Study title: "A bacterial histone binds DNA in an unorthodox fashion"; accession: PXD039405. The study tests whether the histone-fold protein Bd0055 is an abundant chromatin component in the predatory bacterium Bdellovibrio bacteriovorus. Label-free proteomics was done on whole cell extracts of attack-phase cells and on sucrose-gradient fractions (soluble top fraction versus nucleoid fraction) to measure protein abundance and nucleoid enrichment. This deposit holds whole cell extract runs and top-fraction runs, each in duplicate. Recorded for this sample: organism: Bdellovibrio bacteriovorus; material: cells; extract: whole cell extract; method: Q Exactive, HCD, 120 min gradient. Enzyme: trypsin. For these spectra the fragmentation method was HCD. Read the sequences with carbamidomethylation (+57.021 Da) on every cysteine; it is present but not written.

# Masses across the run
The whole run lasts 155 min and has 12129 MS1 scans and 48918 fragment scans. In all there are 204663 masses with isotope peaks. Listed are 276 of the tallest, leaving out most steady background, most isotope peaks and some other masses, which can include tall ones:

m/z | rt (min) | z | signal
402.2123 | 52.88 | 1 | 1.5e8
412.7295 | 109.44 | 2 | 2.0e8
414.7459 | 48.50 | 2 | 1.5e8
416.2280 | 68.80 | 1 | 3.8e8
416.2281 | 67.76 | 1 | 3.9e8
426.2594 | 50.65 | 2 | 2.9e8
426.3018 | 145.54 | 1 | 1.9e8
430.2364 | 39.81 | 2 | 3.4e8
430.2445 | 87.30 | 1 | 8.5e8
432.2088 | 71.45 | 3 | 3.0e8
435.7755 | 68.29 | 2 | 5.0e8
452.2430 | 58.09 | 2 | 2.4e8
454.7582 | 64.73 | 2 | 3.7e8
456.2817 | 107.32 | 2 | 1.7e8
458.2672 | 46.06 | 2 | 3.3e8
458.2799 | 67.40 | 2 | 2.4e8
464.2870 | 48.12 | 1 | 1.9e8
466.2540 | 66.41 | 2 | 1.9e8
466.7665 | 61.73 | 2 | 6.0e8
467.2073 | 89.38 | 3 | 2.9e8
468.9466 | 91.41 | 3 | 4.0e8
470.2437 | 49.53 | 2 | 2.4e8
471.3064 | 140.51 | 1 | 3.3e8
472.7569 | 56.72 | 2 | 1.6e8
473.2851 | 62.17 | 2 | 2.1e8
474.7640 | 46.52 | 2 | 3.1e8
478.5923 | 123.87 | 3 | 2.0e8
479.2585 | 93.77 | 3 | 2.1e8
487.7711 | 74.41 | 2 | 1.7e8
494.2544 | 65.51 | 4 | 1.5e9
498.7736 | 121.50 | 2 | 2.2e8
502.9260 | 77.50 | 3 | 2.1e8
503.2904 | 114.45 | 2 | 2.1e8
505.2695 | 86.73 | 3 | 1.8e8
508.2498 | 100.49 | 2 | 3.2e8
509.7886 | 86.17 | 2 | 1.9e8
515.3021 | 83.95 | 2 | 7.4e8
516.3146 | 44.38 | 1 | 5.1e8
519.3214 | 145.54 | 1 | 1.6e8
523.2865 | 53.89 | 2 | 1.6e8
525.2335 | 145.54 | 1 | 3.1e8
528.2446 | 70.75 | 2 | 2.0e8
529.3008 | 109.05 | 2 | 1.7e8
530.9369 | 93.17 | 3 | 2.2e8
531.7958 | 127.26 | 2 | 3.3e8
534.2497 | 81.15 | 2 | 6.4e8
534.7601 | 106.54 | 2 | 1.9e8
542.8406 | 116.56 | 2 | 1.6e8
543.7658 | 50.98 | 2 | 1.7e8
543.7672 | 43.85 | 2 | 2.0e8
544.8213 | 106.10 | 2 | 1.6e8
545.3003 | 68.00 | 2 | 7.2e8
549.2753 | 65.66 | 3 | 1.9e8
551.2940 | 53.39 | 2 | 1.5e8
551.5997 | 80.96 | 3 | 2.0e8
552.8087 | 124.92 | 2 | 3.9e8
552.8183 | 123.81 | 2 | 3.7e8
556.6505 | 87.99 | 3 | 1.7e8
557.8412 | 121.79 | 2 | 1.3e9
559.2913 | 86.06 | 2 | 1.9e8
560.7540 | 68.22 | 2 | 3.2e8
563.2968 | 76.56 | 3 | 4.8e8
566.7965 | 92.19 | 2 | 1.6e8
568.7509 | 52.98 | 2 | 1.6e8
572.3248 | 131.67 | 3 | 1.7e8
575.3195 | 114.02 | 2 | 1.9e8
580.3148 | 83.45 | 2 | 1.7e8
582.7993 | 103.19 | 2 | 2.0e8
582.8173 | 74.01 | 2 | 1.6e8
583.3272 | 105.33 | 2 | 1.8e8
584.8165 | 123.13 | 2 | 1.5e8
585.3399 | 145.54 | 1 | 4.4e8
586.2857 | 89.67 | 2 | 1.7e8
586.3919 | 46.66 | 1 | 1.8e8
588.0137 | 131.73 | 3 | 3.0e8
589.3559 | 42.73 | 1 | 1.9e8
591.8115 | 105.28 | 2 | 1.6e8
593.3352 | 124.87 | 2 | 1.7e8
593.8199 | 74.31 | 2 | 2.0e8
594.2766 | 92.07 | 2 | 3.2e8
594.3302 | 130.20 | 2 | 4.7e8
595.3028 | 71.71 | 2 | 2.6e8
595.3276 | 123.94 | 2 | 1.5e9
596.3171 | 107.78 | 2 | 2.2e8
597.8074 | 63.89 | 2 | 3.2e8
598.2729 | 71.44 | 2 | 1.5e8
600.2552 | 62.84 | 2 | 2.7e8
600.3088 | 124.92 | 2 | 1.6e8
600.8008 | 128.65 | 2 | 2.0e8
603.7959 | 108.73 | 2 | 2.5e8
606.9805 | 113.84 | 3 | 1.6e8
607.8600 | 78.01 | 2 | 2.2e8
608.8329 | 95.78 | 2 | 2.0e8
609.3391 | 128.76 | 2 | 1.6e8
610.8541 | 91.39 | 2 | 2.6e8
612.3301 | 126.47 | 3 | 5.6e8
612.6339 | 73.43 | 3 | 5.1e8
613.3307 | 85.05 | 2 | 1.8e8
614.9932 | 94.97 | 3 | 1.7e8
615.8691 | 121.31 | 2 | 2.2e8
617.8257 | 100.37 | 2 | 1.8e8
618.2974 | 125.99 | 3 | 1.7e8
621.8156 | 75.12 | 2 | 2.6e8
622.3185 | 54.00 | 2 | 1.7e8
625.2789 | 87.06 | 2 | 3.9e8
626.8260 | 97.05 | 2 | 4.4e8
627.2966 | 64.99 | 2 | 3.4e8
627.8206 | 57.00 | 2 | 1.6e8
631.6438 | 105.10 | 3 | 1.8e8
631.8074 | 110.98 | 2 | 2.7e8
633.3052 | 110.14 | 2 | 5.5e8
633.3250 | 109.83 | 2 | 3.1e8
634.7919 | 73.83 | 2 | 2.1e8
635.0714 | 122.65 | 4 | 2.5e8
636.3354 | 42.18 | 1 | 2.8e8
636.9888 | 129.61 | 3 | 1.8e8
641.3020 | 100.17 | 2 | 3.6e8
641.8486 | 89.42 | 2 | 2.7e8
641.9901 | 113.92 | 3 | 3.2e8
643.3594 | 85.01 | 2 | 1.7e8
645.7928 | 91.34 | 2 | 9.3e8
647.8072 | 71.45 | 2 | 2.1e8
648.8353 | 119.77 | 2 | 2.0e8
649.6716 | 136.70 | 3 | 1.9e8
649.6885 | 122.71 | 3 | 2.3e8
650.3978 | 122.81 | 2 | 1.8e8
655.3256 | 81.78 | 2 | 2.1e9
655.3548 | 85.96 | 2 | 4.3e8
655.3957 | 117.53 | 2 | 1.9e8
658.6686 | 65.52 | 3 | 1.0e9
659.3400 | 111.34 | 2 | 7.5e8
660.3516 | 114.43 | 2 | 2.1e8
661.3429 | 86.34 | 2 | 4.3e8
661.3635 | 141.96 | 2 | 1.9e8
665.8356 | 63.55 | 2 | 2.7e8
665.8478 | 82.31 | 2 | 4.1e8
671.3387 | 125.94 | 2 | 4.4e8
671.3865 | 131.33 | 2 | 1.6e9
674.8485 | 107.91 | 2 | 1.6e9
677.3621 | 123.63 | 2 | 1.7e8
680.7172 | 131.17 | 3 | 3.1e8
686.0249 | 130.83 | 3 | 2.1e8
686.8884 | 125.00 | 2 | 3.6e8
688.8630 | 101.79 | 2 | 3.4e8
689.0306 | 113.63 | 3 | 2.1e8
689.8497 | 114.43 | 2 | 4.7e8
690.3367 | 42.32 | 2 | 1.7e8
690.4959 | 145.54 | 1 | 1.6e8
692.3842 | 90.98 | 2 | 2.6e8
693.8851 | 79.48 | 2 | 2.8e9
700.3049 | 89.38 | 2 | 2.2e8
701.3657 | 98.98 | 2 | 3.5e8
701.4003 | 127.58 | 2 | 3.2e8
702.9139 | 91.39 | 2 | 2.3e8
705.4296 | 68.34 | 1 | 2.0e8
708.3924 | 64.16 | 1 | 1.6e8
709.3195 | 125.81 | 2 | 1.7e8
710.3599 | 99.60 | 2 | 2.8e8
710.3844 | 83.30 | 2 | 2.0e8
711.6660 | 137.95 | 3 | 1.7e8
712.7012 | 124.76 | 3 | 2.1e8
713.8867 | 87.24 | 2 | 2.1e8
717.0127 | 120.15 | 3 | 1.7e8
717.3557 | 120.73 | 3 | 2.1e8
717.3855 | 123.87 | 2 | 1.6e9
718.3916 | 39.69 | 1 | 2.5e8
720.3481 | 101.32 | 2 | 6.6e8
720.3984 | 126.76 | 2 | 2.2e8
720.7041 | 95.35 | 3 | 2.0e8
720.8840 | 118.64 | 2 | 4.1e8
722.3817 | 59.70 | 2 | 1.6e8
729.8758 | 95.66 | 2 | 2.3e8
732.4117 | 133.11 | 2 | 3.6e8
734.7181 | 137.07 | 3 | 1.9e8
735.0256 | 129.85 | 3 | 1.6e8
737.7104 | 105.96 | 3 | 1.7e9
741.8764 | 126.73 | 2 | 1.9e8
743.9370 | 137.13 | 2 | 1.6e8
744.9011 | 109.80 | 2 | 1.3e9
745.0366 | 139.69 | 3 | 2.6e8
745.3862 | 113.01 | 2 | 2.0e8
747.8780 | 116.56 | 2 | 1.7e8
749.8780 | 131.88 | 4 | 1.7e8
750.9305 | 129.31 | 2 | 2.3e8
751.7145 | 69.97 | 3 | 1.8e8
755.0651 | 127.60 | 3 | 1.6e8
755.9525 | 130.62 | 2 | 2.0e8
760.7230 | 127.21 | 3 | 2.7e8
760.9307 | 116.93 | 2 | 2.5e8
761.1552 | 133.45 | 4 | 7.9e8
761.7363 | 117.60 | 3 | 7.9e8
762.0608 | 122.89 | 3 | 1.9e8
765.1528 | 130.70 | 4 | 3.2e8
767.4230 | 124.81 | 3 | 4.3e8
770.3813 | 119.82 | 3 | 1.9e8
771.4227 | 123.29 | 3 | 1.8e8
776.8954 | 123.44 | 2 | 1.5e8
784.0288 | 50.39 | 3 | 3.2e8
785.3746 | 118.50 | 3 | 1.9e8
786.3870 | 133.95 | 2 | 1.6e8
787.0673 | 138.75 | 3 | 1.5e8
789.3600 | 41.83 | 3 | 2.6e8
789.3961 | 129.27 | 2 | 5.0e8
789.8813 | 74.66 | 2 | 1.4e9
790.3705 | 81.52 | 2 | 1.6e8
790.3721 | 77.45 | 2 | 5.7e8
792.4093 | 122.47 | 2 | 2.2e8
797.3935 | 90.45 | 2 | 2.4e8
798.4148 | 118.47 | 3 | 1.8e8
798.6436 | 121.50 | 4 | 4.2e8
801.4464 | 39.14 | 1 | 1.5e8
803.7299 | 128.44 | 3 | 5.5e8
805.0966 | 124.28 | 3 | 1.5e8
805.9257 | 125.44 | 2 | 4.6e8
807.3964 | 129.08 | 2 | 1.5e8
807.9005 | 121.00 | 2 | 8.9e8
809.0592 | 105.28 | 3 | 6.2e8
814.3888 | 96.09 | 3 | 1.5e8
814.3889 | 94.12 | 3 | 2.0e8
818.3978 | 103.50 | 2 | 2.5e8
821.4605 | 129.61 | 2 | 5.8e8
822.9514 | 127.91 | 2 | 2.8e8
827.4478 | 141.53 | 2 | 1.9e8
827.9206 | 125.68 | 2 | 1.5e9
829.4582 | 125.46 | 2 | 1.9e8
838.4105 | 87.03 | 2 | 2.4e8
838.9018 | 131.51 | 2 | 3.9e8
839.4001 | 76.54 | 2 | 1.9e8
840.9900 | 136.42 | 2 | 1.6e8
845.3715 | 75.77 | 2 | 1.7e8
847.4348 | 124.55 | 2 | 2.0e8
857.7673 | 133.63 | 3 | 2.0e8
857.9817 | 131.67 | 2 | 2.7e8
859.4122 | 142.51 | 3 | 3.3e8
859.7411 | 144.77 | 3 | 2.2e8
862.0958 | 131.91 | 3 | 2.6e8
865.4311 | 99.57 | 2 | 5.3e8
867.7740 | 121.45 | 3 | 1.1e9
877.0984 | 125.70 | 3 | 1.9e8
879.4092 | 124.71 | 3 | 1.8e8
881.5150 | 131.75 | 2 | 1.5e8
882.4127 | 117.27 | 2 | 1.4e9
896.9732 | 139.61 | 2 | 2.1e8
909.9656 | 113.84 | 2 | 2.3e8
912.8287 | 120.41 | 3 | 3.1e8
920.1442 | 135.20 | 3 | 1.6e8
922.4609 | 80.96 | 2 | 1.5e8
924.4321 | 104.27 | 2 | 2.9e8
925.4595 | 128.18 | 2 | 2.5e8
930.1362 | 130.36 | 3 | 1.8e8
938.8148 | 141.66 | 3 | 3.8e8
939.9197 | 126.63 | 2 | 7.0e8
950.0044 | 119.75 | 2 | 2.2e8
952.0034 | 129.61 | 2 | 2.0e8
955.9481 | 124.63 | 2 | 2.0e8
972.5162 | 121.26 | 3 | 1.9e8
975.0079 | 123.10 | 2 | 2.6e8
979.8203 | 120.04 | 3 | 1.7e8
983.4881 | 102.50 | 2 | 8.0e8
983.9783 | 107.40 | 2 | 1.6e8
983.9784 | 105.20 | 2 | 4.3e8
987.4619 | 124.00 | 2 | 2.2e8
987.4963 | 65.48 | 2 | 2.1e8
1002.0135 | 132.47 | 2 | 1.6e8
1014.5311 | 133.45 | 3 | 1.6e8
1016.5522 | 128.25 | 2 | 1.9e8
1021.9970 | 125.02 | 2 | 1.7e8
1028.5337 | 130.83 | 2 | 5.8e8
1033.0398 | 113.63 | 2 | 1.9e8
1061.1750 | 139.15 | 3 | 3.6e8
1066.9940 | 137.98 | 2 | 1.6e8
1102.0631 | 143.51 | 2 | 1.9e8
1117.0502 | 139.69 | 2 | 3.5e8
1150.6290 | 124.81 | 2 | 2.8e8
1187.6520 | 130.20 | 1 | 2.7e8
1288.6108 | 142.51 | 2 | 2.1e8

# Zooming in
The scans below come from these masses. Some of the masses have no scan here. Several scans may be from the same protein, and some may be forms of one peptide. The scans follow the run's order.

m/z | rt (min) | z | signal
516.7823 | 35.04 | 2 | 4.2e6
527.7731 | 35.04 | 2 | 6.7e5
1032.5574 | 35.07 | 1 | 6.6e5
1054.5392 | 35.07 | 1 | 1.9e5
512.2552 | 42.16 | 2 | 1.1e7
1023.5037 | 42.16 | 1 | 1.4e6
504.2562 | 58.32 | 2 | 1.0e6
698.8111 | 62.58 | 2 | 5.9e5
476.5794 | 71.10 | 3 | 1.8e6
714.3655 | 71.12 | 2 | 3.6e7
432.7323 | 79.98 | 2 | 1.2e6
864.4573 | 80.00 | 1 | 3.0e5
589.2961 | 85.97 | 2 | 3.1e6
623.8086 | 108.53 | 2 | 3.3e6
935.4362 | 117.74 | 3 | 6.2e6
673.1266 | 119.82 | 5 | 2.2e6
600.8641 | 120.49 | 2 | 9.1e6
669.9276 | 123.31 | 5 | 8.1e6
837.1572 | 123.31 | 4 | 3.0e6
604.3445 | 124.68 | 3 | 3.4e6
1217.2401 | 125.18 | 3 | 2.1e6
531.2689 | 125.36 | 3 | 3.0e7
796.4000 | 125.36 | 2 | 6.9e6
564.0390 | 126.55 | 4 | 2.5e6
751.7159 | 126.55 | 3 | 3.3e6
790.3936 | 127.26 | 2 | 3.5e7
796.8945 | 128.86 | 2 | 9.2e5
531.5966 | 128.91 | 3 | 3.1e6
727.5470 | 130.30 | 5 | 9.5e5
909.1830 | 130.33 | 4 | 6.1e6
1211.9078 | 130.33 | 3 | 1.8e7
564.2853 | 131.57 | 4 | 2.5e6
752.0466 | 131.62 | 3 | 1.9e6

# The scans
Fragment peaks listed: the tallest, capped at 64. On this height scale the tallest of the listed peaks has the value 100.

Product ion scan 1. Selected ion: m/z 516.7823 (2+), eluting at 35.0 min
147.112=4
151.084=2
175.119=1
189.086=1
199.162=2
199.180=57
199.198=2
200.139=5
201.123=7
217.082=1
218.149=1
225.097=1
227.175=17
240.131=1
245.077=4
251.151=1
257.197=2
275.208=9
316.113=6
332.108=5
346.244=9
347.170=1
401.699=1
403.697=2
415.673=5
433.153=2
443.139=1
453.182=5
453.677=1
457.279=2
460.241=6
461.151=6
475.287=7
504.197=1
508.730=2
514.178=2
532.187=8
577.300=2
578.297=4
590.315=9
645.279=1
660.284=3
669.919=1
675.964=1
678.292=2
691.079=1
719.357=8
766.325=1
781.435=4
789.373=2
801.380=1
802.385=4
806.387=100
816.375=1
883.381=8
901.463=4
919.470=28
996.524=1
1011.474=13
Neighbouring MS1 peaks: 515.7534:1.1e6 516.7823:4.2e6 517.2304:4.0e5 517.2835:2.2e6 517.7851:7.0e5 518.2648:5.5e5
Proposed peptide: ILSEDEAKK (prob. 0.99)
Protein: Methyl-accepting chemotaxis protein (Bd3092, Q6MIQ9)
Peak labels: y7 (806.387), a2 (199.180), y8 (919.470), b2 (227.175), y3 (346.244), y5 (590.315), y2 (275.208), y6 (719.357), y4 (475.287), int LS (201.123), int DEA (316.113), int SEDE (461.151), y8(2+) (460.241), int AK (200.139), int SED (332.108), int ED (245.077), y1 (147.112), y8-H2O (901.463), y7(2+) (403.697), y2-H2O (257.197), y4-H2O (457.279), int SE-CO (189.086), int SE (217.082)

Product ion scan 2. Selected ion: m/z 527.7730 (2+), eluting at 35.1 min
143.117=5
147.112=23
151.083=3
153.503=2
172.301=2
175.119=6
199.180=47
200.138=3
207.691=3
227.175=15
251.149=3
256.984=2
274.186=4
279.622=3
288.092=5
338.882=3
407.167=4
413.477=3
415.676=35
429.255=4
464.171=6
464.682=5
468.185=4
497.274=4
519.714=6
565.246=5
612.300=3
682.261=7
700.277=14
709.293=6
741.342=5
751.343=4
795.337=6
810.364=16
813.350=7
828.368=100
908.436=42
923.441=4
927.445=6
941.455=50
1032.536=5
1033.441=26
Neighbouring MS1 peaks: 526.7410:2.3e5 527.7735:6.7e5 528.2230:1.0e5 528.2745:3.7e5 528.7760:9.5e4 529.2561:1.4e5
Against scan 1, this peptide measures about 21.98 Da heavier. Recurring here: that scan's b2 and y1. Moved by the same mass: that scan's y4 to 497.274, y5 to 612.300, y6 to 741.342, y7 to 828.368, y8 to 941.455.
Proposed peptide: ILSEDEAKK with a sodium ion in place of a proton (+21.982 Da) (unlocalised) (prob. 0.90)
Protein: Methyl-accepting chemotaxis protein (Bd3092, Q6MIQ9)
Peak labels: y7 (828.368), y8 (941.455), a2 (199.180), b8 (908.436), y1 (147.112), y7-H2O (810.364), b2 (227.175), b6 (709.293), y6 (741.342), y8-H2O (923.441), y4 (497.274), y5 (612.300), int AK (200.138)

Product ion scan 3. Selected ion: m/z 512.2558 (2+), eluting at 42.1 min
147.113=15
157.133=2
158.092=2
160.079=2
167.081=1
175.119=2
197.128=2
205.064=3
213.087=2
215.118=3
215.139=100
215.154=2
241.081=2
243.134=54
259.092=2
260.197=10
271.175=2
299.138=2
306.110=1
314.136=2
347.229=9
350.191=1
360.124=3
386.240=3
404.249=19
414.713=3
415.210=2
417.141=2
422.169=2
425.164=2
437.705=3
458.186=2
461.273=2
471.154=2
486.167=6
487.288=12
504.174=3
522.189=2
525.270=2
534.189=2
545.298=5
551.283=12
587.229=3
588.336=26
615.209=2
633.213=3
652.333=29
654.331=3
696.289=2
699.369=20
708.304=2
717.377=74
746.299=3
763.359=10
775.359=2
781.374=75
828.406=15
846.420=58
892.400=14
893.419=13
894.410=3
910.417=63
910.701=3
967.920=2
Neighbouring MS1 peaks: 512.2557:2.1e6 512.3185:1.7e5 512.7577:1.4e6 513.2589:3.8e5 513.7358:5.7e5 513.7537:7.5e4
Proposed peptide: IEETM(ox)GSIK (prob. 0.99)
Protein: Methyl-accepting chemotaxis protein (Bd3092, Q6MIQ9)
Peak labels: a2 (215.139), y7 (781.374), y7-CH4SO (717.377), y8 (910.417), y8-CH4SO (846.420), b2 (243.134), y6 (652.333), y6-CH4SO (588.336), y4 (404.249), y1 (147.113), y8-H2O (892.400), y5 (551.283), y5-CH4SO (487.288), y2 (260.197), y7-H2O (763.359), y3 (347.229), y4-H2O (386.240), b7-H2O (746.299), int M(ox)G (205.064), int EE-H2O (241.081), int EE (259.092), int TM(ox)G (306.110)

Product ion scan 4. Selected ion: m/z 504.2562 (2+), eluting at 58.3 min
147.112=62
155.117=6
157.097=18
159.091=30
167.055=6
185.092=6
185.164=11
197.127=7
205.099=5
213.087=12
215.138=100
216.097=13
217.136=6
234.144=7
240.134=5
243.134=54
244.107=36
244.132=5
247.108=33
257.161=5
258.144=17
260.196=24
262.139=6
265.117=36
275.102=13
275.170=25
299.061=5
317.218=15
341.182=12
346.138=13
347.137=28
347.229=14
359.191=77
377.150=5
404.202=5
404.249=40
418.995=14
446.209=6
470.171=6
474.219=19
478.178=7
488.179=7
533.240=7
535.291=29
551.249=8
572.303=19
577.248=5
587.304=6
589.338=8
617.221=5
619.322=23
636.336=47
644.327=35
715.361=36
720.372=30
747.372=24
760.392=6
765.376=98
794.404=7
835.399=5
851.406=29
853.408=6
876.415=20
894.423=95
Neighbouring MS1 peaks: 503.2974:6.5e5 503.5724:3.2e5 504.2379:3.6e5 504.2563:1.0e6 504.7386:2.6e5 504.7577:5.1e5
Against scan 3, the neutral mass is about 16.00 Da lighter. Shared peaks include scan 3's b2, y1, y2, y3 and y4. Shifted by that mass: that scan's y5 to 535.291, y6 to 636.336, y7 to 765.376, y8 to 894.423.
Proposed peptide: IEETMGSIK (prob. 0.99)
Protein: Methyl-accepting chemotaxis protein (Bd3092, Q6MIQ9)
Peak labels: a2 (215.138), y7 (765.376), y8 (894.423), y1 (147.112), b2 (243.134), y6 (636.336), y4 (404.249), y5 (535.291), y7-H2O (747.372), y2 (260.196), y8-H2O (876.415), int GSI (258.144), y3 (347.229), int GSI-H2O (240.134), int TMGS (377.150)
Likely co-fragmented peptide: EYAGIDPDK [z=2] - y2 (262.139), y3 (359.191), y4 (474.219), y5 (587.304), y6 (644.327), y7 (715.361)

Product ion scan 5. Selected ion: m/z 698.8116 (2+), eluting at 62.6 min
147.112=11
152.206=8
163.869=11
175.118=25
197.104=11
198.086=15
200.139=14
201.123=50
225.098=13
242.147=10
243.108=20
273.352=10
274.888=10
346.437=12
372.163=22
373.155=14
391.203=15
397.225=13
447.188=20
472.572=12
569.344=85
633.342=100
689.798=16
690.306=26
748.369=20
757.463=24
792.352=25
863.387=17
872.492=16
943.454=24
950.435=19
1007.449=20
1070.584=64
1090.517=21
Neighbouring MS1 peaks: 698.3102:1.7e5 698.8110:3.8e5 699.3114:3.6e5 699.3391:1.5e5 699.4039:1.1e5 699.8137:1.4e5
Proposed peptide: QNFGSDDPM(ox)TIR (prob. 0.99)
Protein: PNPLA domain-containing protein (Bd3882, Q6MGP2)
Peak labels: y5 (633.342), y5-CH4SO (569.344), prec-NH3(2+) (690.306), y1 (175.118), y9-CH4SO (943.454), b3-H2O (372.163), y10-CH4SO (1090.517), b2 (243.108), y9 (1007.449), y6 (748.369), y8 (950.435), y7 (863.387), prec-H2O(2+) (689.798), b3-NH3 (373.155), b2-H2O (225.098)

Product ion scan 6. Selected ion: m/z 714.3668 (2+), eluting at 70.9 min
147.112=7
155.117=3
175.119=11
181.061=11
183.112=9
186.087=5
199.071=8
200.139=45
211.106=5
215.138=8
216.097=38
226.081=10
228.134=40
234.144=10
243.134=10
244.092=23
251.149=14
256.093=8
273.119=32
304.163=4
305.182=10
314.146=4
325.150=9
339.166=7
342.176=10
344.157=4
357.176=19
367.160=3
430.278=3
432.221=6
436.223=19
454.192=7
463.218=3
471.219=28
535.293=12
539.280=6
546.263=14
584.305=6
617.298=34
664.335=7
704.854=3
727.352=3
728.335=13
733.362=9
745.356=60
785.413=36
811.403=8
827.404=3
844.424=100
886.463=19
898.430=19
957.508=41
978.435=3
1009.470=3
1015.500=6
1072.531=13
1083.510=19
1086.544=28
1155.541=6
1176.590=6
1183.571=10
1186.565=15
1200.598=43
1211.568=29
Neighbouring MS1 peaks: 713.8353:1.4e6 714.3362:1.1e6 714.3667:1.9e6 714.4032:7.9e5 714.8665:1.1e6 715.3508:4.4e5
Proposed peptide: NLNEIVQANQER (prob. 0.99)
Protein: Methyl-accepting chemotaxis protein (Bd3092, Q6MIQ9)
Peak labels: y7 (844.424), y6 (745.356), a2 (200.139), y10 (1200.598), y8 (957.508), b2 (228.134), int NE-CO (216.097), y5 (617.298), y9 (1086.544), b4 (471.219), int NE (244.092), int LNE (357.176), y4 (546.263), y6-NH3 (728.335), y1 (175.119), int EI (243.134), b3 (342.176), y10-NH3 (1183.571), int NE-H2O (226.081), b3-NH3 (325.150), int EI-CO (215.138), b4-NH3 (454.192), int LNE-H2O (339.166), b5 (584.305), y3 (432.221), int AN (186.087), b2-NH3 (211.106), int QAN (314.146), y2 (304.163), y6-H2O (727.352), y7-NH3 (827.404)

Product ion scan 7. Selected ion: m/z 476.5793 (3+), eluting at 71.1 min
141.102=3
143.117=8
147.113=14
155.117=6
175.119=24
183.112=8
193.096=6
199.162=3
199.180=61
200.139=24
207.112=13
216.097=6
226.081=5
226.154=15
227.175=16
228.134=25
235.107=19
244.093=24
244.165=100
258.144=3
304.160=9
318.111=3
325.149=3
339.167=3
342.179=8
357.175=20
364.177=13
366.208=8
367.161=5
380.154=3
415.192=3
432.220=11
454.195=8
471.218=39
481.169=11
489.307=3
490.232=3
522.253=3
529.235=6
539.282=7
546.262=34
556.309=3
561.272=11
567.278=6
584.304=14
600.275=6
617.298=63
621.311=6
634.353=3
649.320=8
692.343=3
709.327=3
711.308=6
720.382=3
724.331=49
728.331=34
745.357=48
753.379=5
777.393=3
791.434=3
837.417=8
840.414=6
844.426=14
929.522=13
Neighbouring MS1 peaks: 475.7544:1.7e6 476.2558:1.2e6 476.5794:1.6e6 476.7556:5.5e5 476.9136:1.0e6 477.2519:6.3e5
The same neutral mass as scan 6, at another charge and at about the same time. Recurring here: that scan's b5, y1, y2, y3, y4, y5, y6 and y7.
Proposed peptide: NLNEIVQANQER (prob. 0.99)
Protein: Methyl-accepting chemotaxis protein (Bd3092, Q6MIQ9)
Peak labels: y5 (617.298), y6 (745.357), b4 (471.218), y4 (546.262), y6-NH3 (728.331), b2 (228.134), int NE (244.093), a2 (200.139), y1 (175.119), int LNE (357.175), b5 (584.304), y7 (844.426), y6-H2O(2+) (364.177), y3 (432.220), y2 (304.160), b3 (342.179), b4-NH3 (454.195), y5-NH3 (600.275), y4-NH3 (529.235), int NE-CO (216.097), b5-NH3 (567.278), int NE-H2O (226.081), int LNE-H2O (339.167), y3-NH3 (415.192), a5 (556.309), b3-NH3 (325.149)

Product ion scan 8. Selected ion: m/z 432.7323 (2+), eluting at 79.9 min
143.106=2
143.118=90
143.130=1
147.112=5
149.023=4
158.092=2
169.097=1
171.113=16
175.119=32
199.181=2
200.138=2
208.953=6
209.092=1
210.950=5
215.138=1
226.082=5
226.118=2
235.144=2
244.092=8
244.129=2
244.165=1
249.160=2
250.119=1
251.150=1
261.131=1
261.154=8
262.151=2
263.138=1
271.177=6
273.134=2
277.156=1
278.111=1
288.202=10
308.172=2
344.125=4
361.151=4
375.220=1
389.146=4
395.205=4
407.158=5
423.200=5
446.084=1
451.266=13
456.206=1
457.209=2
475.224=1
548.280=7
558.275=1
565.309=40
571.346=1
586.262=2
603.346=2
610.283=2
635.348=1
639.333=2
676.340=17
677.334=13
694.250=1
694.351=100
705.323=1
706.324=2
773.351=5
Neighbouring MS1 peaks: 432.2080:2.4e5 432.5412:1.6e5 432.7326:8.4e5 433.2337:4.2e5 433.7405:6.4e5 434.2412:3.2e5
Proposed peptide: GIENYLR (prob. 0.99)
Protein: PNPLA domain-containing protein (Bd3882, Q6MGP2)
Peak labels: y5 (694.351), a2 (143.118), y4 (565.309), y1 (175.119), y5-H2O (676.340), b2 (171.113), y3 (451.266), y2 (288.202), int EN (244.092), y4-NH3 (548.280), y2-NH3 (271.177), int EN-H2O (226.082), int ENY (407.158), int ENY-H2O (389.146), int YL-CO (249.160), y1-NH3 (158.092), int NY (278.111), int YL (277.156), int NY-CO (250.119)

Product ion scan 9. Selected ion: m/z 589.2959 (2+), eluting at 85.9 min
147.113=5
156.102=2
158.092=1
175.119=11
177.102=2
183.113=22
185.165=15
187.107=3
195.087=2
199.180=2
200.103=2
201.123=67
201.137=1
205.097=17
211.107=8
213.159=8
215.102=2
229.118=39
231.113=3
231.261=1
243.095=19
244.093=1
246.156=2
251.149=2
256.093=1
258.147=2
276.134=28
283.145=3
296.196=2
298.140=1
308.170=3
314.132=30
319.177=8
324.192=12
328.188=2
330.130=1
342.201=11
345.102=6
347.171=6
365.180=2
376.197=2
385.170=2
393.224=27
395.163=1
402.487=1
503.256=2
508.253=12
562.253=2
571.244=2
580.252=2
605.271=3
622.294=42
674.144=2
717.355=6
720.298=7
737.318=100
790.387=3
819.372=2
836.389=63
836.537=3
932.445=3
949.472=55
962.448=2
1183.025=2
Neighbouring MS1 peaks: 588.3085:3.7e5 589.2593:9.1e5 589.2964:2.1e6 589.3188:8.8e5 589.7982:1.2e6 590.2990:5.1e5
Proposed peptide: EVLVDNDFAR (prob. 0.99)
Protein: PNPLA domain-containing protein (Bd3882, Q6MGP2)
Peak labels: y6 (737.318), a2 (201.123), y7 (836.389), y8 (949.472), y5 (622.294), b2 (229.118), y3 (393.224), int VL-CO (185.165), b3-H2O (324.192), y4 (508.253), y1 (175.119), b3 (342.201), int VL (213.159), b2-H2O (211.107), y6-NH3 (720.298), int DND (345.102), int VD-CO (187.107), y5-NH3 (605.271), y3-NH3 (376.197), int LVD (328.188), int VD (215.102), y2 (246.156), y1-NH3 (158.092)

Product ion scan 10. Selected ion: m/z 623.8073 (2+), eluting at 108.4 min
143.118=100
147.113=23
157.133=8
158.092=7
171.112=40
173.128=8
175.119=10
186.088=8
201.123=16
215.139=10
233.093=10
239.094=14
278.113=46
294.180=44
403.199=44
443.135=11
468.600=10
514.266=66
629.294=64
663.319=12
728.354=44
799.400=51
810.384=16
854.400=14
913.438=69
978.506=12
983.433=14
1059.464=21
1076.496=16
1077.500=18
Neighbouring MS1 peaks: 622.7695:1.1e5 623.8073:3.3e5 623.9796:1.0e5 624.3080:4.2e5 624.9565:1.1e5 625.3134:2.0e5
Proposed peptide: GIYNAVDGYFK (prob. 0.99)
Protein: PNPLA domain-containing protein (Bd3882, Q6MGP2)
Peak labels: a2 (143.118), y8 (913.438), y4 (514.266), y5 (629.294), y7 (799.400), int YN (278.113), y2 (294.180), y6 (728.354), b2 (171.112), y1 (147.113), y9-NH3 (1059.464), y9 13C (1077.500), y9 (1076.496), int NA (186.088), int NA-CO (158.092)

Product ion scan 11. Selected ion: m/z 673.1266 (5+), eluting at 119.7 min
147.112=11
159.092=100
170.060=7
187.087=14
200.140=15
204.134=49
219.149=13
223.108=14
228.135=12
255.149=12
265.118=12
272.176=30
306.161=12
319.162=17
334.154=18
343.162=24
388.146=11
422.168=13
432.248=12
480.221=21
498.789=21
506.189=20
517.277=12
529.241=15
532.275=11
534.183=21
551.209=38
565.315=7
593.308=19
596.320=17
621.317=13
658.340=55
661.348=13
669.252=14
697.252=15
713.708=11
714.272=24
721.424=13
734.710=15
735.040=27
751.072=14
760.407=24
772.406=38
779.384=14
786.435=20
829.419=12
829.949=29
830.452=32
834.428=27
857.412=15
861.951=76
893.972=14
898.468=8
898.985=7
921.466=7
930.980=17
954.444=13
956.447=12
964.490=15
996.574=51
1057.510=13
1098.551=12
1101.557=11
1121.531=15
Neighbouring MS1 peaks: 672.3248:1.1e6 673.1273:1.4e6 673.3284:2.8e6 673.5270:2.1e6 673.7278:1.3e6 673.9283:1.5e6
Proposed peptide: YSGNEYFWINDLHPTMLM(ox)HPIKPELDGK (prob. 0.50); alternatively YSGNEYFWINDLHPTM(ox)LMHPIKPELDGK (prob. 0.45)
Positional isomers that this scan does not fully resolve.
Protein: Methyl-accepting chemotaxis protein (Bd3092, Q6MIQ9)
Peak labels (first sequence): imm W (159.092), y15(2+) (861.951), y6 (658.340), y9 (996.574), y2 (204.134), y20(3+) (772.406), b5 (551.209), y15-CH4SO(2+) 13C (830.452), y15-CH4SO(2+) (829.949), y21(3+) (834.428), y19(3+) 13C (735.040), b6 (714.272), int IND (343.162), y9(2+) (498.789), int NDLH (480.221), b5-NH3 (534.183), y7 (786.435), int FW (334.154), y3 (319.162), y19(3+) (734.710), b6-NH3 (697.252), int IN-CO (200.140), int WIND (529.241), a2 (223.108), b4 (422.168), int IN (228.135), y4 (432.248), int FW-CO (306.161), y1 (147.112), y19(2+) (1101.557), int SGNE (388.146), y16-H2O(2+) (921.466)

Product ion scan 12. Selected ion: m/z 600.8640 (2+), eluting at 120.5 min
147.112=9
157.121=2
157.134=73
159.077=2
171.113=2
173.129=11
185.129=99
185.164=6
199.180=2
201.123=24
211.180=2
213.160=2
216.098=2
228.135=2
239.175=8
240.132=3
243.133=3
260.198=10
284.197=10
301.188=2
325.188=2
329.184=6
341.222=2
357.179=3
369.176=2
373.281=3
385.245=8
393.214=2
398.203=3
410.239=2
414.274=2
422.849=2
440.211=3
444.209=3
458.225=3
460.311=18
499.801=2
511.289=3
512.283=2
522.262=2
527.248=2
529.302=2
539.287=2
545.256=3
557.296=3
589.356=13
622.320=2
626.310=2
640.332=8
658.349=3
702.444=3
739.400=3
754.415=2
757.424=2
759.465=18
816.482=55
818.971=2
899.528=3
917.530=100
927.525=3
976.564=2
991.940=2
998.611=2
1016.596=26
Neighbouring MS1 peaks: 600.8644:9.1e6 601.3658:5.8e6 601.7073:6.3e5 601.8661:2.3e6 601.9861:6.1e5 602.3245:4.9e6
Proposed peptide: ALVTGGLESILK (prob. 0.85); alternatively ALVTGGLESLLK (prob. 0.10)
The I/L forms fit the peaks equally well.
Protein: PNPLA domain-containing protein (Bd3882, Q6MGP2)
Peak labels (first sequence): y9 (917.530), b2 (185.129), a2 (157.134), y8 (816.482), y10 (1016.596), int VT (201.123), y7 (759.465), y4 (460.311), y5 (589.356), int VT-CO (173.129), y2 (260.198), b3 (284.197), y1 (147.112), b4 (385.245), int LV-CO (185.164), int TGGL (329.184), int GGLE (357.179), y6 (702.444), y9-H2O (899.528), y3 (373.281), int LE (243.133), y10-H2O(2+) (499.801), int GGL (228.135), int TG (159.077), int LV (213.160), int TGG (216.098), int GL (171.113)

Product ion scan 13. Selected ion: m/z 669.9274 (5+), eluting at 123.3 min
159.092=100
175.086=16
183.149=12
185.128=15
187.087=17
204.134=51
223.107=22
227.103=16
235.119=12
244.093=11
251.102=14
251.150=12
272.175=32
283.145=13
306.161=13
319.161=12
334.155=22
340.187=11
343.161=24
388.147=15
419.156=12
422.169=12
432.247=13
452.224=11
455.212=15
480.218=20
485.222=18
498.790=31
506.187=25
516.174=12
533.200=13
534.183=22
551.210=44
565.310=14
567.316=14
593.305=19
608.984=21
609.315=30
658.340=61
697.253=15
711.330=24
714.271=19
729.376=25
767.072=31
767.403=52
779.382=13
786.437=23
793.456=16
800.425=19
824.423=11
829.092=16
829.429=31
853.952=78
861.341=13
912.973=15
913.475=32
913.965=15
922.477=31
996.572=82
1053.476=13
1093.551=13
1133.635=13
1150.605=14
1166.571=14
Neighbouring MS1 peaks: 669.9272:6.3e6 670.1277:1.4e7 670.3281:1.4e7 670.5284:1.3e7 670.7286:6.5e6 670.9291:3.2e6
Proposed peptide: YSGNEYFWINDLHPTMLMHPIKPELDGK (prob. 0.99)
Protein: Methyl-accepting chemotaxis protein (Bd3092, Q6MIQ9)
Peak labels: imm W (159.092), y9 (996.572), y15(2+) (853.952), y6 (658.340), y20(3+) 13C (767.403), y2 (204.134), b5 (551.210), y16-H2O(2+) (913.475), y20(3+) (767.072), y16(2+) (922.477), y21(3+) 13C (829.429), y9(2+) (498.790), y19(3+) (729.376), int PTMLMH (711.330), int IND (343.161), y7 (786.437), a2 (223.107), int FW (334.155), b5-NH3 (534.183), int NDLH (480.218), b6 (714.271), y21(3+) (829.092), int PE (227.103), int SGNE (388.147), int PELD (455.212), y16-NH3(2+) (913.965), b6-NH3 (697.253), y10(2+) (567.316), b2 (251.102), y19(2+) (1093.551), y4 (432.247), b7 (861.341), int FW-CO (306.161), b5-H2O (533.200), y10 (1133.635), int LH (251.150), int HP (235.119), y3 (319.161), b4 (422.169), int NE (244.093), int PEL (340.187)

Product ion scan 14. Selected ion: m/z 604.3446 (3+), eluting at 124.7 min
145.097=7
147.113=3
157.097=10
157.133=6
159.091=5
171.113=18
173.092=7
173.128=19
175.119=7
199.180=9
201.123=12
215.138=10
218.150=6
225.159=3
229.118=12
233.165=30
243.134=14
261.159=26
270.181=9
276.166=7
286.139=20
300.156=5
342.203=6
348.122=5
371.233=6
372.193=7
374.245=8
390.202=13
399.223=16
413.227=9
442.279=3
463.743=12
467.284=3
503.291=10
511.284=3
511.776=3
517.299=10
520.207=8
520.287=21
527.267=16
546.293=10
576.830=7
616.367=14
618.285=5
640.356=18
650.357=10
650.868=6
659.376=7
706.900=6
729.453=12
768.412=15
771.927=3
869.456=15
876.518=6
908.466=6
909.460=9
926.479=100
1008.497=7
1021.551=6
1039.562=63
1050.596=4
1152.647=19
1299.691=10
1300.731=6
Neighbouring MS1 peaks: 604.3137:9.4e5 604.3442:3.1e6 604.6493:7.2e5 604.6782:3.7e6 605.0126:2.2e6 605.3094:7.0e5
Proposed peptide: LGVELFIIGTQLNHTR (prob. 0.99)
Protein: PNPLA domain-containing protein (Bd3882, Q6MGP2)
Peak labels: y8 (926.479), y9 (1039.562), int LF-CO (233.165), int LF (261.159), y9(2+) (520.287), int GVE (286.139), y10 (1152.647), b2 (171.113), y5 (640.356), b4 (399.223), y4 (527.267), y6 (768.412), y7 (869.456), int EL (243.134), int ELF (390.202), int VE (229.118), y8(2+) (463.743), int VE-CO (201.123), int GV (157.097), int EL-CO (215.138), y11(2+) (650.357), y3 (413.227), b3 (270.181), y8-NH3 (909.460), int LFI (374.245), y1 (175.119), int ELF-H2O (372.193), b6 (659.376), y10(2+) (576.830), y2 (276.166), y8-H2O (908.466), y12(2+) (706.900), y9-H2O (1021.551), int VEL (342.203), y9-NH3(2+) (511.776), y9-H2O(2+) (511.284)

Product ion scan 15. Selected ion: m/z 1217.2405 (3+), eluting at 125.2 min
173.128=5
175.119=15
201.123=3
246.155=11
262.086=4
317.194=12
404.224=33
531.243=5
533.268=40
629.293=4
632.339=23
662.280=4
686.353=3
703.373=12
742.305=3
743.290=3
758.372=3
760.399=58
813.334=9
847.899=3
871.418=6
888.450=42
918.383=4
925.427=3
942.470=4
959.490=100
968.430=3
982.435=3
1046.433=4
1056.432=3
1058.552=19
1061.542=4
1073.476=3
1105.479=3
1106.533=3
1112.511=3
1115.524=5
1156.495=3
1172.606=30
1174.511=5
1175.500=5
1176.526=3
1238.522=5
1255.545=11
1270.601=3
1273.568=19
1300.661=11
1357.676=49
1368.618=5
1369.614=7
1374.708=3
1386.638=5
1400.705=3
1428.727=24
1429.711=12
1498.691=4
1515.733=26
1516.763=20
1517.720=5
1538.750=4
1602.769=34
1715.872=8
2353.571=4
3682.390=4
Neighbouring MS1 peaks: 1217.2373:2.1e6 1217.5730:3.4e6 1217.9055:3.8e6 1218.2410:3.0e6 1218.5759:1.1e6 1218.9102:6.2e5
Proposed peptide: TVNDTNDASQQVLEASNM(ox)LSSAGQNVAQGAVESAAR (prob. 0.99)
Protein: Methyl-accepting chemotaxis protein (Bd3092, Q6MIQ9)
Peak labels: y10 (959.490), y8 (760.399), y14 (1357.676), y9 (888.450), y5 (533.268), y17 (1602.769), y4 (404.224), y12 (1172.606), y16 (1515.733), y15 (1428.727), y6 (632.339), y11 (1058.552), b12 (1273.568), y1 (175.119), y7 (703.373), y3 (317.194), y2 (246.155), b12-H2O (1255.545), y13 (1300.661), b8-H2O (813.334), y18 (1715.872), b13-NH3 (1369.614), y9-NH3 (871.418), b5 (531.243), b11 (1174.511), a2 (173.128), b13 (1386.638), b13-H2O (1368.618), b10 (1046.433), b14-NH3 (1498.691), int NM(ox) (262.086), b9 (918.383), y10-NH3 (942.470), b7-H2O (742.305), y16(2+) (758.372), y7-NH3 (686.353), b2 (201.123), b7-NH3 (743.290), y33(3+) (1112.511), b11-H2O (1156.495)

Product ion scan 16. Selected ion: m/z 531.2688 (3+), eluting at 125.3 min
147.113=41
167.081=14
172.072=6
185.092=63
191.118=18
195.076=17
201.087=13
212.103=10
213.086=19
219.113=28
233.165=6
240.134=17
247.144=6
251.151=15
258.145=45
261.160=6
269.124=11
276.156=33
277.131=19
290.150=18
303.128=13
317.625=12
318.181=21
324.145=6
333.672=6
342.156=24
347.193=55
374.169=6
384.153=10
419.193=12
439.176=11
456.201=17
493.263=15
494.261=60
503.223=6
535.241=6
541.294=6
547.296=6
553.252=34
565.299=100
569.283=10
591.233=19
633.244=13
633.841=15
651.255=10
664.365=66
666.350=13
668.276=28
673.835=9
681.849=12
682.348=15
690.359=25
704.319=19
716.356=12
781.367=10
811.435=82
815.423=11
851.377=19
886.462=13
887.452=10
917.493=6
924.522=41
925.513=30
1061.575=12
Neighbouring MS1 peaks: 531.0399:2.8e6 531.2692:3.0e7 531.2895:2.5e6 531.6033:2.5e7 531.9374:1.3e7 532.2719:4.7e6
Proposed peptide: DPNGFHLFVAFAEK (prob. 0.99)
Protein: Methyl-accepting chemotaxis protein (Bd3092, Q6MIQ9)
Peak labels: y5 (565.299), y7 (811.435), y6 (664.365), a2 (185.092), y4 (494.261), y3 (347.193), y2-H2O (258.145), y8 (924.522), y1 (147.113), int PNGFH (553.252), y2 (276.156), b6 (668.276), int AF (219.113), y12(2+) (690.359), int GFH (342.156), int FVA (318.181), b2 (213.086), int AF-CO (191.118), int AFA (290.150), b8-NH3(2+) (456.201), b2-H2O (195.076), y12-NH3(2+) 13C (682.348), int HL (251.151), int AE (201.087), y12-NH3(2+) (681.849), int AFAE (419.193), y9 (1061.575), int PNG (269.124), b7 (781.367), b4 (384.153), b6-NH3 (651.255), int PN (212.103), int LF (261.160), int FV (247.144), int LF-CO (233.165), int NG (172.072)

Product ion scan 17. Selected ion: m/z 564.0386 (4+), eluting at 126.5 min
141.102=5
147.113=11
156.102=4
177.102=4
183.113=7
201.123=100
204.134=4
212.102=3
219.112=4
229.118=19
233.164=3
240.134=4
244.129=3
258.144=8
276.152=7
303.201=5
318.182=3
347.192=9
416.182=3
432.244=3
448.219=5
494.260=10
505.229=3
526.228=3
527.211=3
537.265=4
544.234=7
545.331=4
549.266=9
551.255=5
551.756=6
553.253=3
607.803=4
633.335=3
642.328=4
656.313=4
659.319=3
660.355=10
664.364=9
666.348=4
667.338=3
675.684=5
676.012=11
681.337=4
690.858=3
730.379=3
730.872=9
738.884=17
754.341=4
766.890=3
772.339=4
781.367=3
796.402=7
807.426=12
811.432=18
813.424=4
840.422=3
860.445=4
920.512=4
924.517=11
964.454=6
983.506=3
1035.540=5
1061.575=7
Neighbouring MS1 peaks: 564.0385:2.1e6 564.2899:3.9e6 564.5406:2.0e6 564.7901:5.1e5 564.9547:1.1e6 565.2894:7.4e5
Against scan 16, this peptide measures about 661.34 Da heavier. The peaks in common include that scan's y1, y2, y3, y4, y6, y7, y8 and y9.
Proposed peptide: DLTGFKDPNGFHLFVAFAEK (prob. 0.99)
Protein: Methyl-accepting chemotaxis protein (Bd3092, Q6MIQ9)
Peak labels: a2 (201.123), b2 (229.118), y7 (811.432), y13(2+) (738.884), y1 (147.113), y8 (924.517), y4 (494.260), y6 (664.364), y3 (347.192), y2-H2O (258.144), y14(2+) (796.402), y2 (276.152), y9 (1061.575), y18(3+) (675.684), int GFKD (448.219), int AF (219.112), b12-H2O(2+) (656.313), y15(2+) (860.445), int FVA (318.182), int PNGFH (553.253), int KD (244.129), int PN (212.102), y11(2+) (633.335)

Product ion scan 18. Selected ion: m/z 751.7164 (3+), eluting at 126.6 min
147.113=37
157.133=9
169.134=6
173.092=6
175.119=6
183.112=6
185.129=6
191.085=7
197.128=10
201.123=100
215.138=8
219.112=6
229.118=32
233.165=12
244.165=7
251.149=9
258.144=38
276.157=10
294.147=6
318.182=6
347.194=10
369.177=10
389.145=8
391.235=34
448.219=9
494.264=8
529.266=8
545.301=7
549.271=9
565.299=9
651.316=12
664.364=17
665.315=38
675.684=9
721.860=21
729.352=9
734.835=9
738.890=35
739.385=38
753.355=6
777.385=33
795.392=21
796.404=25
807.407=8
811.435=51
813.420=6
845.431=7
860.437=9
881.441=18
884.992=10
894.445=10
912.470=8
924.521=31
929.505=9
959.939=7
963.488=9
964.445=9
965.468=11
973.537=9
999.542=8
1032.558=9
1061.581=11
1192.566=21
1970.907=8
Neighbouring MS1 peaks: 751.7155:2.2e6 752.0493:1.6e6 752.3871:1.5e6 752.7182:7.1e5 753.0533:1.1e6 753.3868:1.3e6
The same neutral mass as scan 17, in a different charge state and at about the same time. Recurring here: scan 17's y6, y7, y8, y9, y13(2+), y14(2+), y15(2+) and y18(3+).
Proposed peptide: DLTGFKDPNGFHLFVAFAEK (prob. 0.99)
Protein: Methyl-accepting chemotaxis protein (Bd3092, Q6MIQ9)
Peak labels: a2 (201.123), y7 (811.435), y2-H2O (258.144), b12(2+) (665.315), y1 (147.113), y13(2+) (738.890), b7 (777.385), b2 (229.118), y8 (924.521), y14(2+) (796.404), b14(2+) (795.392), b11 (1192.566), b13(2+) (721.860), y6 (664.364), y9 (1061.581), b4-H2O (369.177), int LT-H2O (197.128), y2 (276.157), y3 (347.194), y15(2+) (860.437), y18(3+) (675.684), int GFKD (448.219), int HL (251.149), y5 (565.299), int LT (215.138), y4 (494.264), int AF (219.112), int FVA (318.182)

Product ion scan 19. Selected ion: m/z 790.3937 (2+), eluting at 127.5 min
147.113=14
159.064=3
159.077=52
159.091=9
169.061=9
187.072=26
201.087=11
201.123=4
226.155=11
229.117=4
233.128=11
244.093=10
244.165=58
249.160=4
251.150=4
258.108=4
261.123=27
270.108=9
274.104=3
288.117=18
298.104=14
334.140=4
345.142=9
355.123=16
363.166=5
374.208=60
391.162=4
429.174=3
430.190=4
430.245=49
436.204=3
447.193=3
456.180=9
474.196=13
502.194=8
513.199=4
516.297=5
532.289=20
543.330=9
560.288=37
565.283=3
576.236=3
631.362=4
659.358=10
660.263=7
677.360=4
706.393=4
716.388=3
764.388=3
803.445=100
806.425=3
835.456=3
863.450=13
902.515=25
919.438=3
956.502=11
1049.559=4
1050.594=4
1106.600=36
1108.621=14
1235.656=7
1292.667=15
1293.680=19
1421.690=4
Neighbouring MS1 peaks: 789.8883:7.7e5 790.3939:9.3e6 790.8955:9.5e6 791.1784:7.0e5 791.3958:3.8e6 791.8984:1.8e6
Proposed peptide: SAEGEGFVPYLWPK (prob. 0.99)
Protein: Methyl-accepting chemotaxis protein (Bd3092, Q6MIQ9)
Peak labels: y6 (803.445), int PYL (374.208), y2 (244.165), b2 (159.077), y3 (430.245), int PYLW (560.288), y9 (1106.600), int PY (261.123), int EG (187.072), y7 (902.515), y11 13C (1293.680), b3 (288.117), y11 (1292.667), y1 (147.113), int PY-CO (233.128), int AE (201.087), y2-H2O (226.155), int GEG (244.093), y4 (543.330), b3-H2O (270.108), b4 (345.142), int EG-H2O (169.061), imm W (159.091), y10 (1235.656), b7-H2O (660.263), int EGF (334.140), y5 (706.393), int GEGF (391.162), int AEG (258.108), b6-H2O (513.199)

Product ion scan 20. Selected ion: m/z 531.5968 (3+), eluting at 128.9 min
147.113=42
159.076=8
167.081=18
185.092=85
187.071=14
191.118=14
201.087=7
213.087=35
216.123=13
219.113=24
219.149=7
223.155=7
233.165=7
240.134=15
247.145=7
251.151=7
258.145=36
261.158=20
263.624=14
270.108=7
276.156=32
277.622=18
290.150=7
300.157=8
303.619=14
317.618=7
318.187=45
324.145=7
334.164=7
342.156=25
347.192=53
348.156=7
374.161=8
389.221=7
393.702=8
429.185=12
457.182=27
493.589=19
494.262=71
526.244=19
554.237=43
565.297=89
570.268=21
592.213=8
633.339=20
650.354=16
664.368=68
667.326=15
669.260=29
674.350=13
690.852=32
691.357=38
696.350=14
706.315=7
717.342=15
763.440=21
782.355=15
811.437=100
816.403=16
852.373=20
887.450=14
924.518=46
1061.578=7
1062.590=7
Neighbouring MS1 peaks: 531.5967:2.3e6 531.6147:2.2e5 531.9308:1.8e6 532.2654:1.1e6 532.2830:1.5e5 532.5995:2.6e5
Relative to scan 16, this peptide measures about 0.98 Da heavier. Recurring here: scan 16's y2, y3, y4, y5, y6, y7, y8 and y9. Moved by the same mass, divided by the ion's charge: that scan's b6 to 669.260, b7 to 782.355, y12(2+) to 690.852.
Proposed peptide: DPN(deam)GFHLFVAFAEK (prob. 0.99)
Protein: Methyl-accepting chemotaxis protein (Bd3092, Q6MIQ9)
Peak labels: y7 (811.437), y5 (565.297), a2 (185.092), y4 (494.262), y6 (664.368), y3 (347.192), y8 (924.518), int PN(deam)GFH (554.237), y1 (147.113), y12(2+) 13C (691.357), y2-H2O (258.145), b2 (213.087), y12(2+) (690.852), y2 (276.156), b6 (669.260), int N(deam)GFH (457.182), int GFH (342.156), int AF (219.113), int LF (261.158), y11(2+) (633.339), b7 (782.355), int AF-CO (191.118), int FV (247.145), int FAE (348.156), int LF-CO (233.165), int HL-CO (223.155), int HL (251.151), y9 13C (1062.590), int AFA (290.150), int PN(deam)G (270.108), int FV-CO (219.149), y9 (1061.578), int AE (201.087), int VAFA (389.221)

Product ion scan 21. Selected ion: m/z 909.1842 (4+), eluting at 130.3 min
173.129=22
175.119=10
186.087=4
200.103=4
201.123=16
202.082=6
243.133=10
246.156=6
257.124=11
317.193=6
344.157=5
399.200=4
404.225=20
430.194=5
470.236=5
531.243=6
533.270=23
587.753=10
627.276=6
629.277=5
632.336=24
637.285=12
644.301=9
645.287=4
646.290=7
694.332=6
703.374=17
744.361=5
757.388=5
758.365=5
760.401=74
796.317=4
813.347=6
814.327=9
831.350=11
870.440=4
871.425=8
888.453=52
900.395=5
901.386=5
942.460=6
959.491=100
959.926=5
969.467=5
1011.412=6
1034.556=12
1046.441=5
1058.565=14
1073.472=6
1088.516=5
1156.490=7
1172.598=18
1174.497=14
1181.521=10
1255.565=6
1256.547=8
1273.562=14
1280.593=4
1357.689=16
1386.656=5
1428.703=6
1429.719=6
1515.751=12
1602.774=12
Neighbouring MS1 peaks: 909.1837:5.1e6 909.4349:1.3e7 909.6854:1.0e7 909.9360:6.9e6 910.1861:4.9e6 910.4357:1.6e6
Relative to scan 15, this peptide measures about 15.99 Da lighter. Shared peaks include scan 15's y8, y9, y10, y11, y12, y14, y16 and y17.
Proposed peptide: TVNDTNDASQQVLEASNMLSSAGQNVAQGAVESAAR (prob. 0.99)
Protein: Methyl-accepting chemotaxis protein (Bd3092, Q6MIQ9)
Peak labels: y10 (959.491), y8 (760.401), y9 (888.453), y6 (632.336), y5 (533.270), a2 (173.129), y4 (404.225), y12 (1172.598), y7 (703.374), b2 (201.123), y14 (1357.689), y11 (1058.565), b11 (1174.497), b12 (1273.562), y16 (1515.751), y17 (1602.774), b8 (831.350), int QQ (257.124), y1 (175.119), int LE (243.133), b8-NH3 (814.327), y9-NH3 (871.425), b12-NH3 (1256.547), b11-H2O (1156.490), y3 (317.193), int SN (202.082), y2 (246.156), b6-H2O (627.276), b5 (531.243), b8-H2O (813.347), b12-H2O (1255.565), y10-NH3 (942.460), b10 (1046.441), b13 (1386.656), int SQQ (344.157), b4 (430.194), int AQ (200.103), b6 (645.287), int GQ (186.087), int GQNV (399.200), y9-H2O (870.440)

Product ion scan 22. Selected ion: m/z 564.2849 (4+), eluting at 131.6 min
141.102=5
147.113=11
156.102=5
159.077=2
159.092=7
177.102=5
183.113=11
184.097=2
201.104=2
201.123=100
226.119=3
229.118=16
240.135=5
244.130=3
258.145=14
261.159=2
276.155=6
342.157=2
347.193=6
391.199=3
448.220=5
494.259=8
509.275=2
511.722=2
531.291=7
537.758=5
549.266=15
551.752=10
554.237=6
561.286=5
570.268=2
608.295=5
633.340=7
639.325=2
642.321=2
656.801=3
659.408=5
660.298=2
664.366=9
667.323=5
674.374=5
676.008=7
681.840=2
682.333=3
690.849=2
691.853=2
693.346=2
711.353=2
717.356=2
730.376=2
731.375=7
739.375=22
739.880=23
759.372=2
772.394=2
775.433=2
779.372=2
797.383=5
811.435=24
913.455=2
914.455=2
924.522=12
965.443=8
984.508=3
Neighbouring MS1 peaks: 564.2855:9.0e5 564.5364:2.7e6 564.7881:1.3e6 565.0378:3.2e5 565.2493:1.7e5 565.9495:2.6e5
Compared with scan 18, this peptide measures about 0.98 Da heavier. The peaks in common include that scan's b2, y1, y2, y3, y4, y6, y7 and y8. Moved by the same mass, divided by the ion's charge: that scan's y13(2+) to 739.375, y18(3+) to 676.008.
Proposed peptide: DLTGFKDPN(deam)GFHLFVAFAEK (prob. 0.98)
Protein: Methyl-accepting chemotaxis protein (Bd3092, Q6MIQ9)
Peak labels: a2 (201.123), y7 (811.435), y13(2+) 13C (739.880), y13(2+) (739.375), b2 (229.118), y2-H2O (258.145), y8 (924.522), y1 (147.113), y6 (664.366), y4 (494.259), y11(2+) (633.340), y18(3+) (676.008), y9(2+) (531.291), int PN(deam)GFH (554.237), y2 (276.155), y3 (347.193), int PN(deam)GFHL (667.323), int GFKD (448.220), y12-NH3(2+) (682.333), b12-H2O(2+) (656.801), int KD (244.130), int FKD (391.199), y12(2+) (690.849), int GFH (342.157), y13-H2O(2+) (730.376), y12-H2O(2+) (681.840), int LF (261.159), b7-H2O (759.372), y17(3+) (642.321), int TG (159.077)

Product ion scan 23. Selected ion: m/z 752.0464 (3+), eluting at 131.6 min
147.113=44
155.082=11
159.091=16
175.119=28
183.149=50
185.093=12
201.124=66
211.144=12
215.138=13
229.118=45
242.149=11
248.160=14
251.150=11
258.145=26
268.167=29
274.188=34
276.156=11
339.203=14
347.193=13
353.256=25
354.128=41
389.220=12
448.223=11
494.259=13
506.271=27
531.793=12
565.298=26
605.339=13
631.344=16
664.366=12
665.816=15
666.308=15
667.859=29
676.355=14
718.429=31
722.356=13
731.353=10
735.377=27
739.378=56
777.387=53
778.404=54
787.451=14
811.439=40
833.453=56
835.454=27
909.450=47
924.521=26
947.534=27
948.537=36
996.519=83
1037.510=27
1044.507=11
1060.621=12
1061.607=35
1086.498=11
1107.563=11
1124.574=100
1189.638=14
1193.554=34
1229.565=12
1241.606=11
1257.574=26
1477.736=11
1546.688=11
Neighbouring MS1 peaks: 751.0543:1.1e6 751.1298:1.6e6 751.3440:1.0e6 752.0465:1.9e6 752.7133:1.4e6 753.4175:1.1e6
The same neutral mass as scan 22, in a different charge state and at about the same time. The peaks in common include scan 22's y1, y2, y3, y4, y6, y7, y8 and y13(2+).
Proposed peptide: DLTGFKDPN(deam)GFHLFVAFAEK (prob. 0.90)
Protein: Methyl-accepting chemotaxis protein (Bd3092, Q6MIQ9)
Peak labels: a2 (201.124), y13(2+) (739.378), b7 (777.387), b2 (229.118), y1 (147.113), y7 (811.439), b11 (1193.554), y8 (924.521), y5 (565.298), y2-H2O (258.145), b12(2+) (665.816), b13(2+) (722.356), y4 (494.259), y3 (347.193), int VAFA (389.220), y6 (664.366), y2 (276.156), y13 (1477.736)

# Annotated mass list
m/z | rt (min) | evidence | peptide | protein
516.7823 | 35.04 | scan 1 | ILSEDEAKK | Methyl-accepting chemotaxis protein (Q6MIQ9)
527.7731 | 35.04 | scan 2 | ILSEDEAKK with a sodium ion in place of a proton (+21.982 Da); the site is not settled | Methyl-accepting chemotaxis protein (Q6MIQ9)
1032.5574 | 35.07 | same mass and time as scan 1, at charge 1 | ILSEDEAKK | Methyl-accepting chemotaxis protein (Q6MIQ9)
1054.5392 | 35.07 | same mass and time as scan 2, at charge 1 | ILSEDEAKK with a sodium ion in place of a proton (+21.982 Da); the site is not settled | Methyl-accepting chemotaxis protein (Q6MIQ9)
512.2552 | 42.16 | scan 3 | IEETM(ox)GSIK | Methyl-accepting chemotaxis protein (Q6MIQ9)
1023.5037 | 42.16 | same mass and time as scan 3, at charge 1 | IEETM(ox)GSIK | Methyl-accepting chemotaxis protein (Q6MIQ9)
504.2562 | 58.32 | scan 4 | IEETMGSIK | Methyl-accepting chemotaxis protein (Q6MIQ9)
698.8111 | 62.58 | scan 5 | QNFGSDDPM(ox)TIR | PNPLA domain-containing protein (Q6MGP2)
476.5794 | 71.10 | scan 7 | NLNEIVQANQER | Methyl-accepting chemotaxis protein (Q6MIQ9)
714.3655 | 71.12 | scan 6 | NLNEIVQANQER | Methyl-accepting chemotaxis protein (Q6MIQ9)
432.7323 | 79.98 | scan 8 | GIENYLR | PNPLA domain-containing protein (Q6MGP2)
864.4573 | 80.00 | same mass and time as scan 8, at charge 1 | GIENYLR | PNPLA domain-containing protein (Q6MGP2)
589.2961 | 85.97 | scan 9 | EVLVDNDFAR | PNPLA domain-containing protein (Q6MGP2)
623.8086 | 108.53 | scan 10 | GIYNAVDGYFK | PNPLA domain-containing protein (Q6MGP2)
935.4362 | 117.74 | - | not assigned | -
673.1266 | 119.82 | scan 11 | YSGNEYFWINDLHPTMLM(ox)HPIKPELDGK (site uncertain) | Methyl-accepting chemotaxis protein (Q6MIQ9)
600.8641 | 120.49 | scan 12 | ALVTGGLESILK | PNPLA domain-containing protein (Q6MGP2)
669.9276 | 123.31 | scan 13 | YSGNEYFWINDLHPTMLMHPIKPELDGK | Methyl-accepting chemotaxis protein (Q6MIQ9)
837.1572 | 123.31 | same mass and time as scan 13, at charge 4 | YSGNEYFWINDLHPTMLMHPIKPELDGK | Methyl-accepting chemotaxis protein (Q6MIQ9)
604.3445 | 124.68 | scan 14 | LGVELFIIGTQLNHTR | PNPLA domain-containing protein (Q6MGP2)
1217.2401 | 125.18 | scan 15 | TVNDTNDASQQVLEASNM(ox)LSSAGQNVAQGAVESAAR | Methyl-accepting chemotaxis protein (Q6MIQ9)
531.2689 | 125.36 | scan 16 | DPNGFHLFVAFAEK | Methyl-accepting chemotaxis protein (Q6MIQ9)
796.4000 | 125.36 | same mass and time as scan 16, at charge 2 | DPNGFHLFVAFAEK | Methyl-accepting chemotaxis protein (Q6MIQ9)
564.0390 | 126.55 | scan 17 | DLTGFKDPNGFHLFVAFAEK | Methyl-accepting chemotaxis protein (Q6MIQ9)
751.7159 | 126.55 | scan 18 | DLTGFKDPNGFHLFVAFAEK | Methyl-accepting chemotaxis protein (Q6MIQ9)
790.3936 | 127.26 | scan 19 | SAEGEGFVPYLWPK | Methyl-accepting chemotaxis protein (Q6MIQ9)
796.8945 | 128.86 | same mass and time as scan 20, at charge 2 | DPN(deam)GFHLFVAFAEK | Methyl-accepting chemotaxis protein (Q6MIQ9)
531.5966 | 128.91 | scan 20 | DPN(deam)GFHLFVAFAEK | Methyl-accepting chemotaxis protein (Q6MIQ9)
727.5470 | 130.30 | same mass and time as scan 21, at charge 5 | TVNDTNDASQQVLEASNMLSSAGQNVAQGAVESAAR | Methyl-accepting chemotaxis protein (Q6MIQ9)
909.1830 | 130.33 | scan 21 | TVNDTNDASQQVLEASNMLSSAGQNVAQGAVESAAR | Methyl-accepting chemotaxis protein (Q6MIQ9)
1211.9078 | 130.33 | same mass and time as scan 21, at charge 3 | TVNDTNDASQQVLEASNMLSSAGQNVAQGAVESAAR | Methyl-accepting chemotaxis protein (Q6MIQ9)
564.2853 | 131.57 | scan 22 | DLTGFKDPN(deam)GFHLFVAFAEK | Methyl-accepting chemotaxis protein (Q6MIQ9)
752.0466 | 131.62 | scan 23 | DLTGFKDPN(deam)GFHLFVAFAEK | Methyl-accepting chemotaxis protein (Q6MIQ9)

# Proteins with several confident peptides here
- Scans 1, 2, 3, 4, 6, 7, 11, 13, 15, 16, 17, 18, 19, 20, 21, 22 and 23: 8 peptides of Methyl-accepting chemotaxis protein (Bd3092, Q6MIQ9). These scans cover residues 72-80, 91-138, 141-154 and 226-282 of its 484 residues.
- Scans 5, 8, 9, 10, 12 and 14: 6 peptides of PNPLA domain-containing protein (Bd3882, Q6MGP2). These scans cover residues 48-59, 133-144, 157-163, 165-190 and 316-326 of its 399 residues.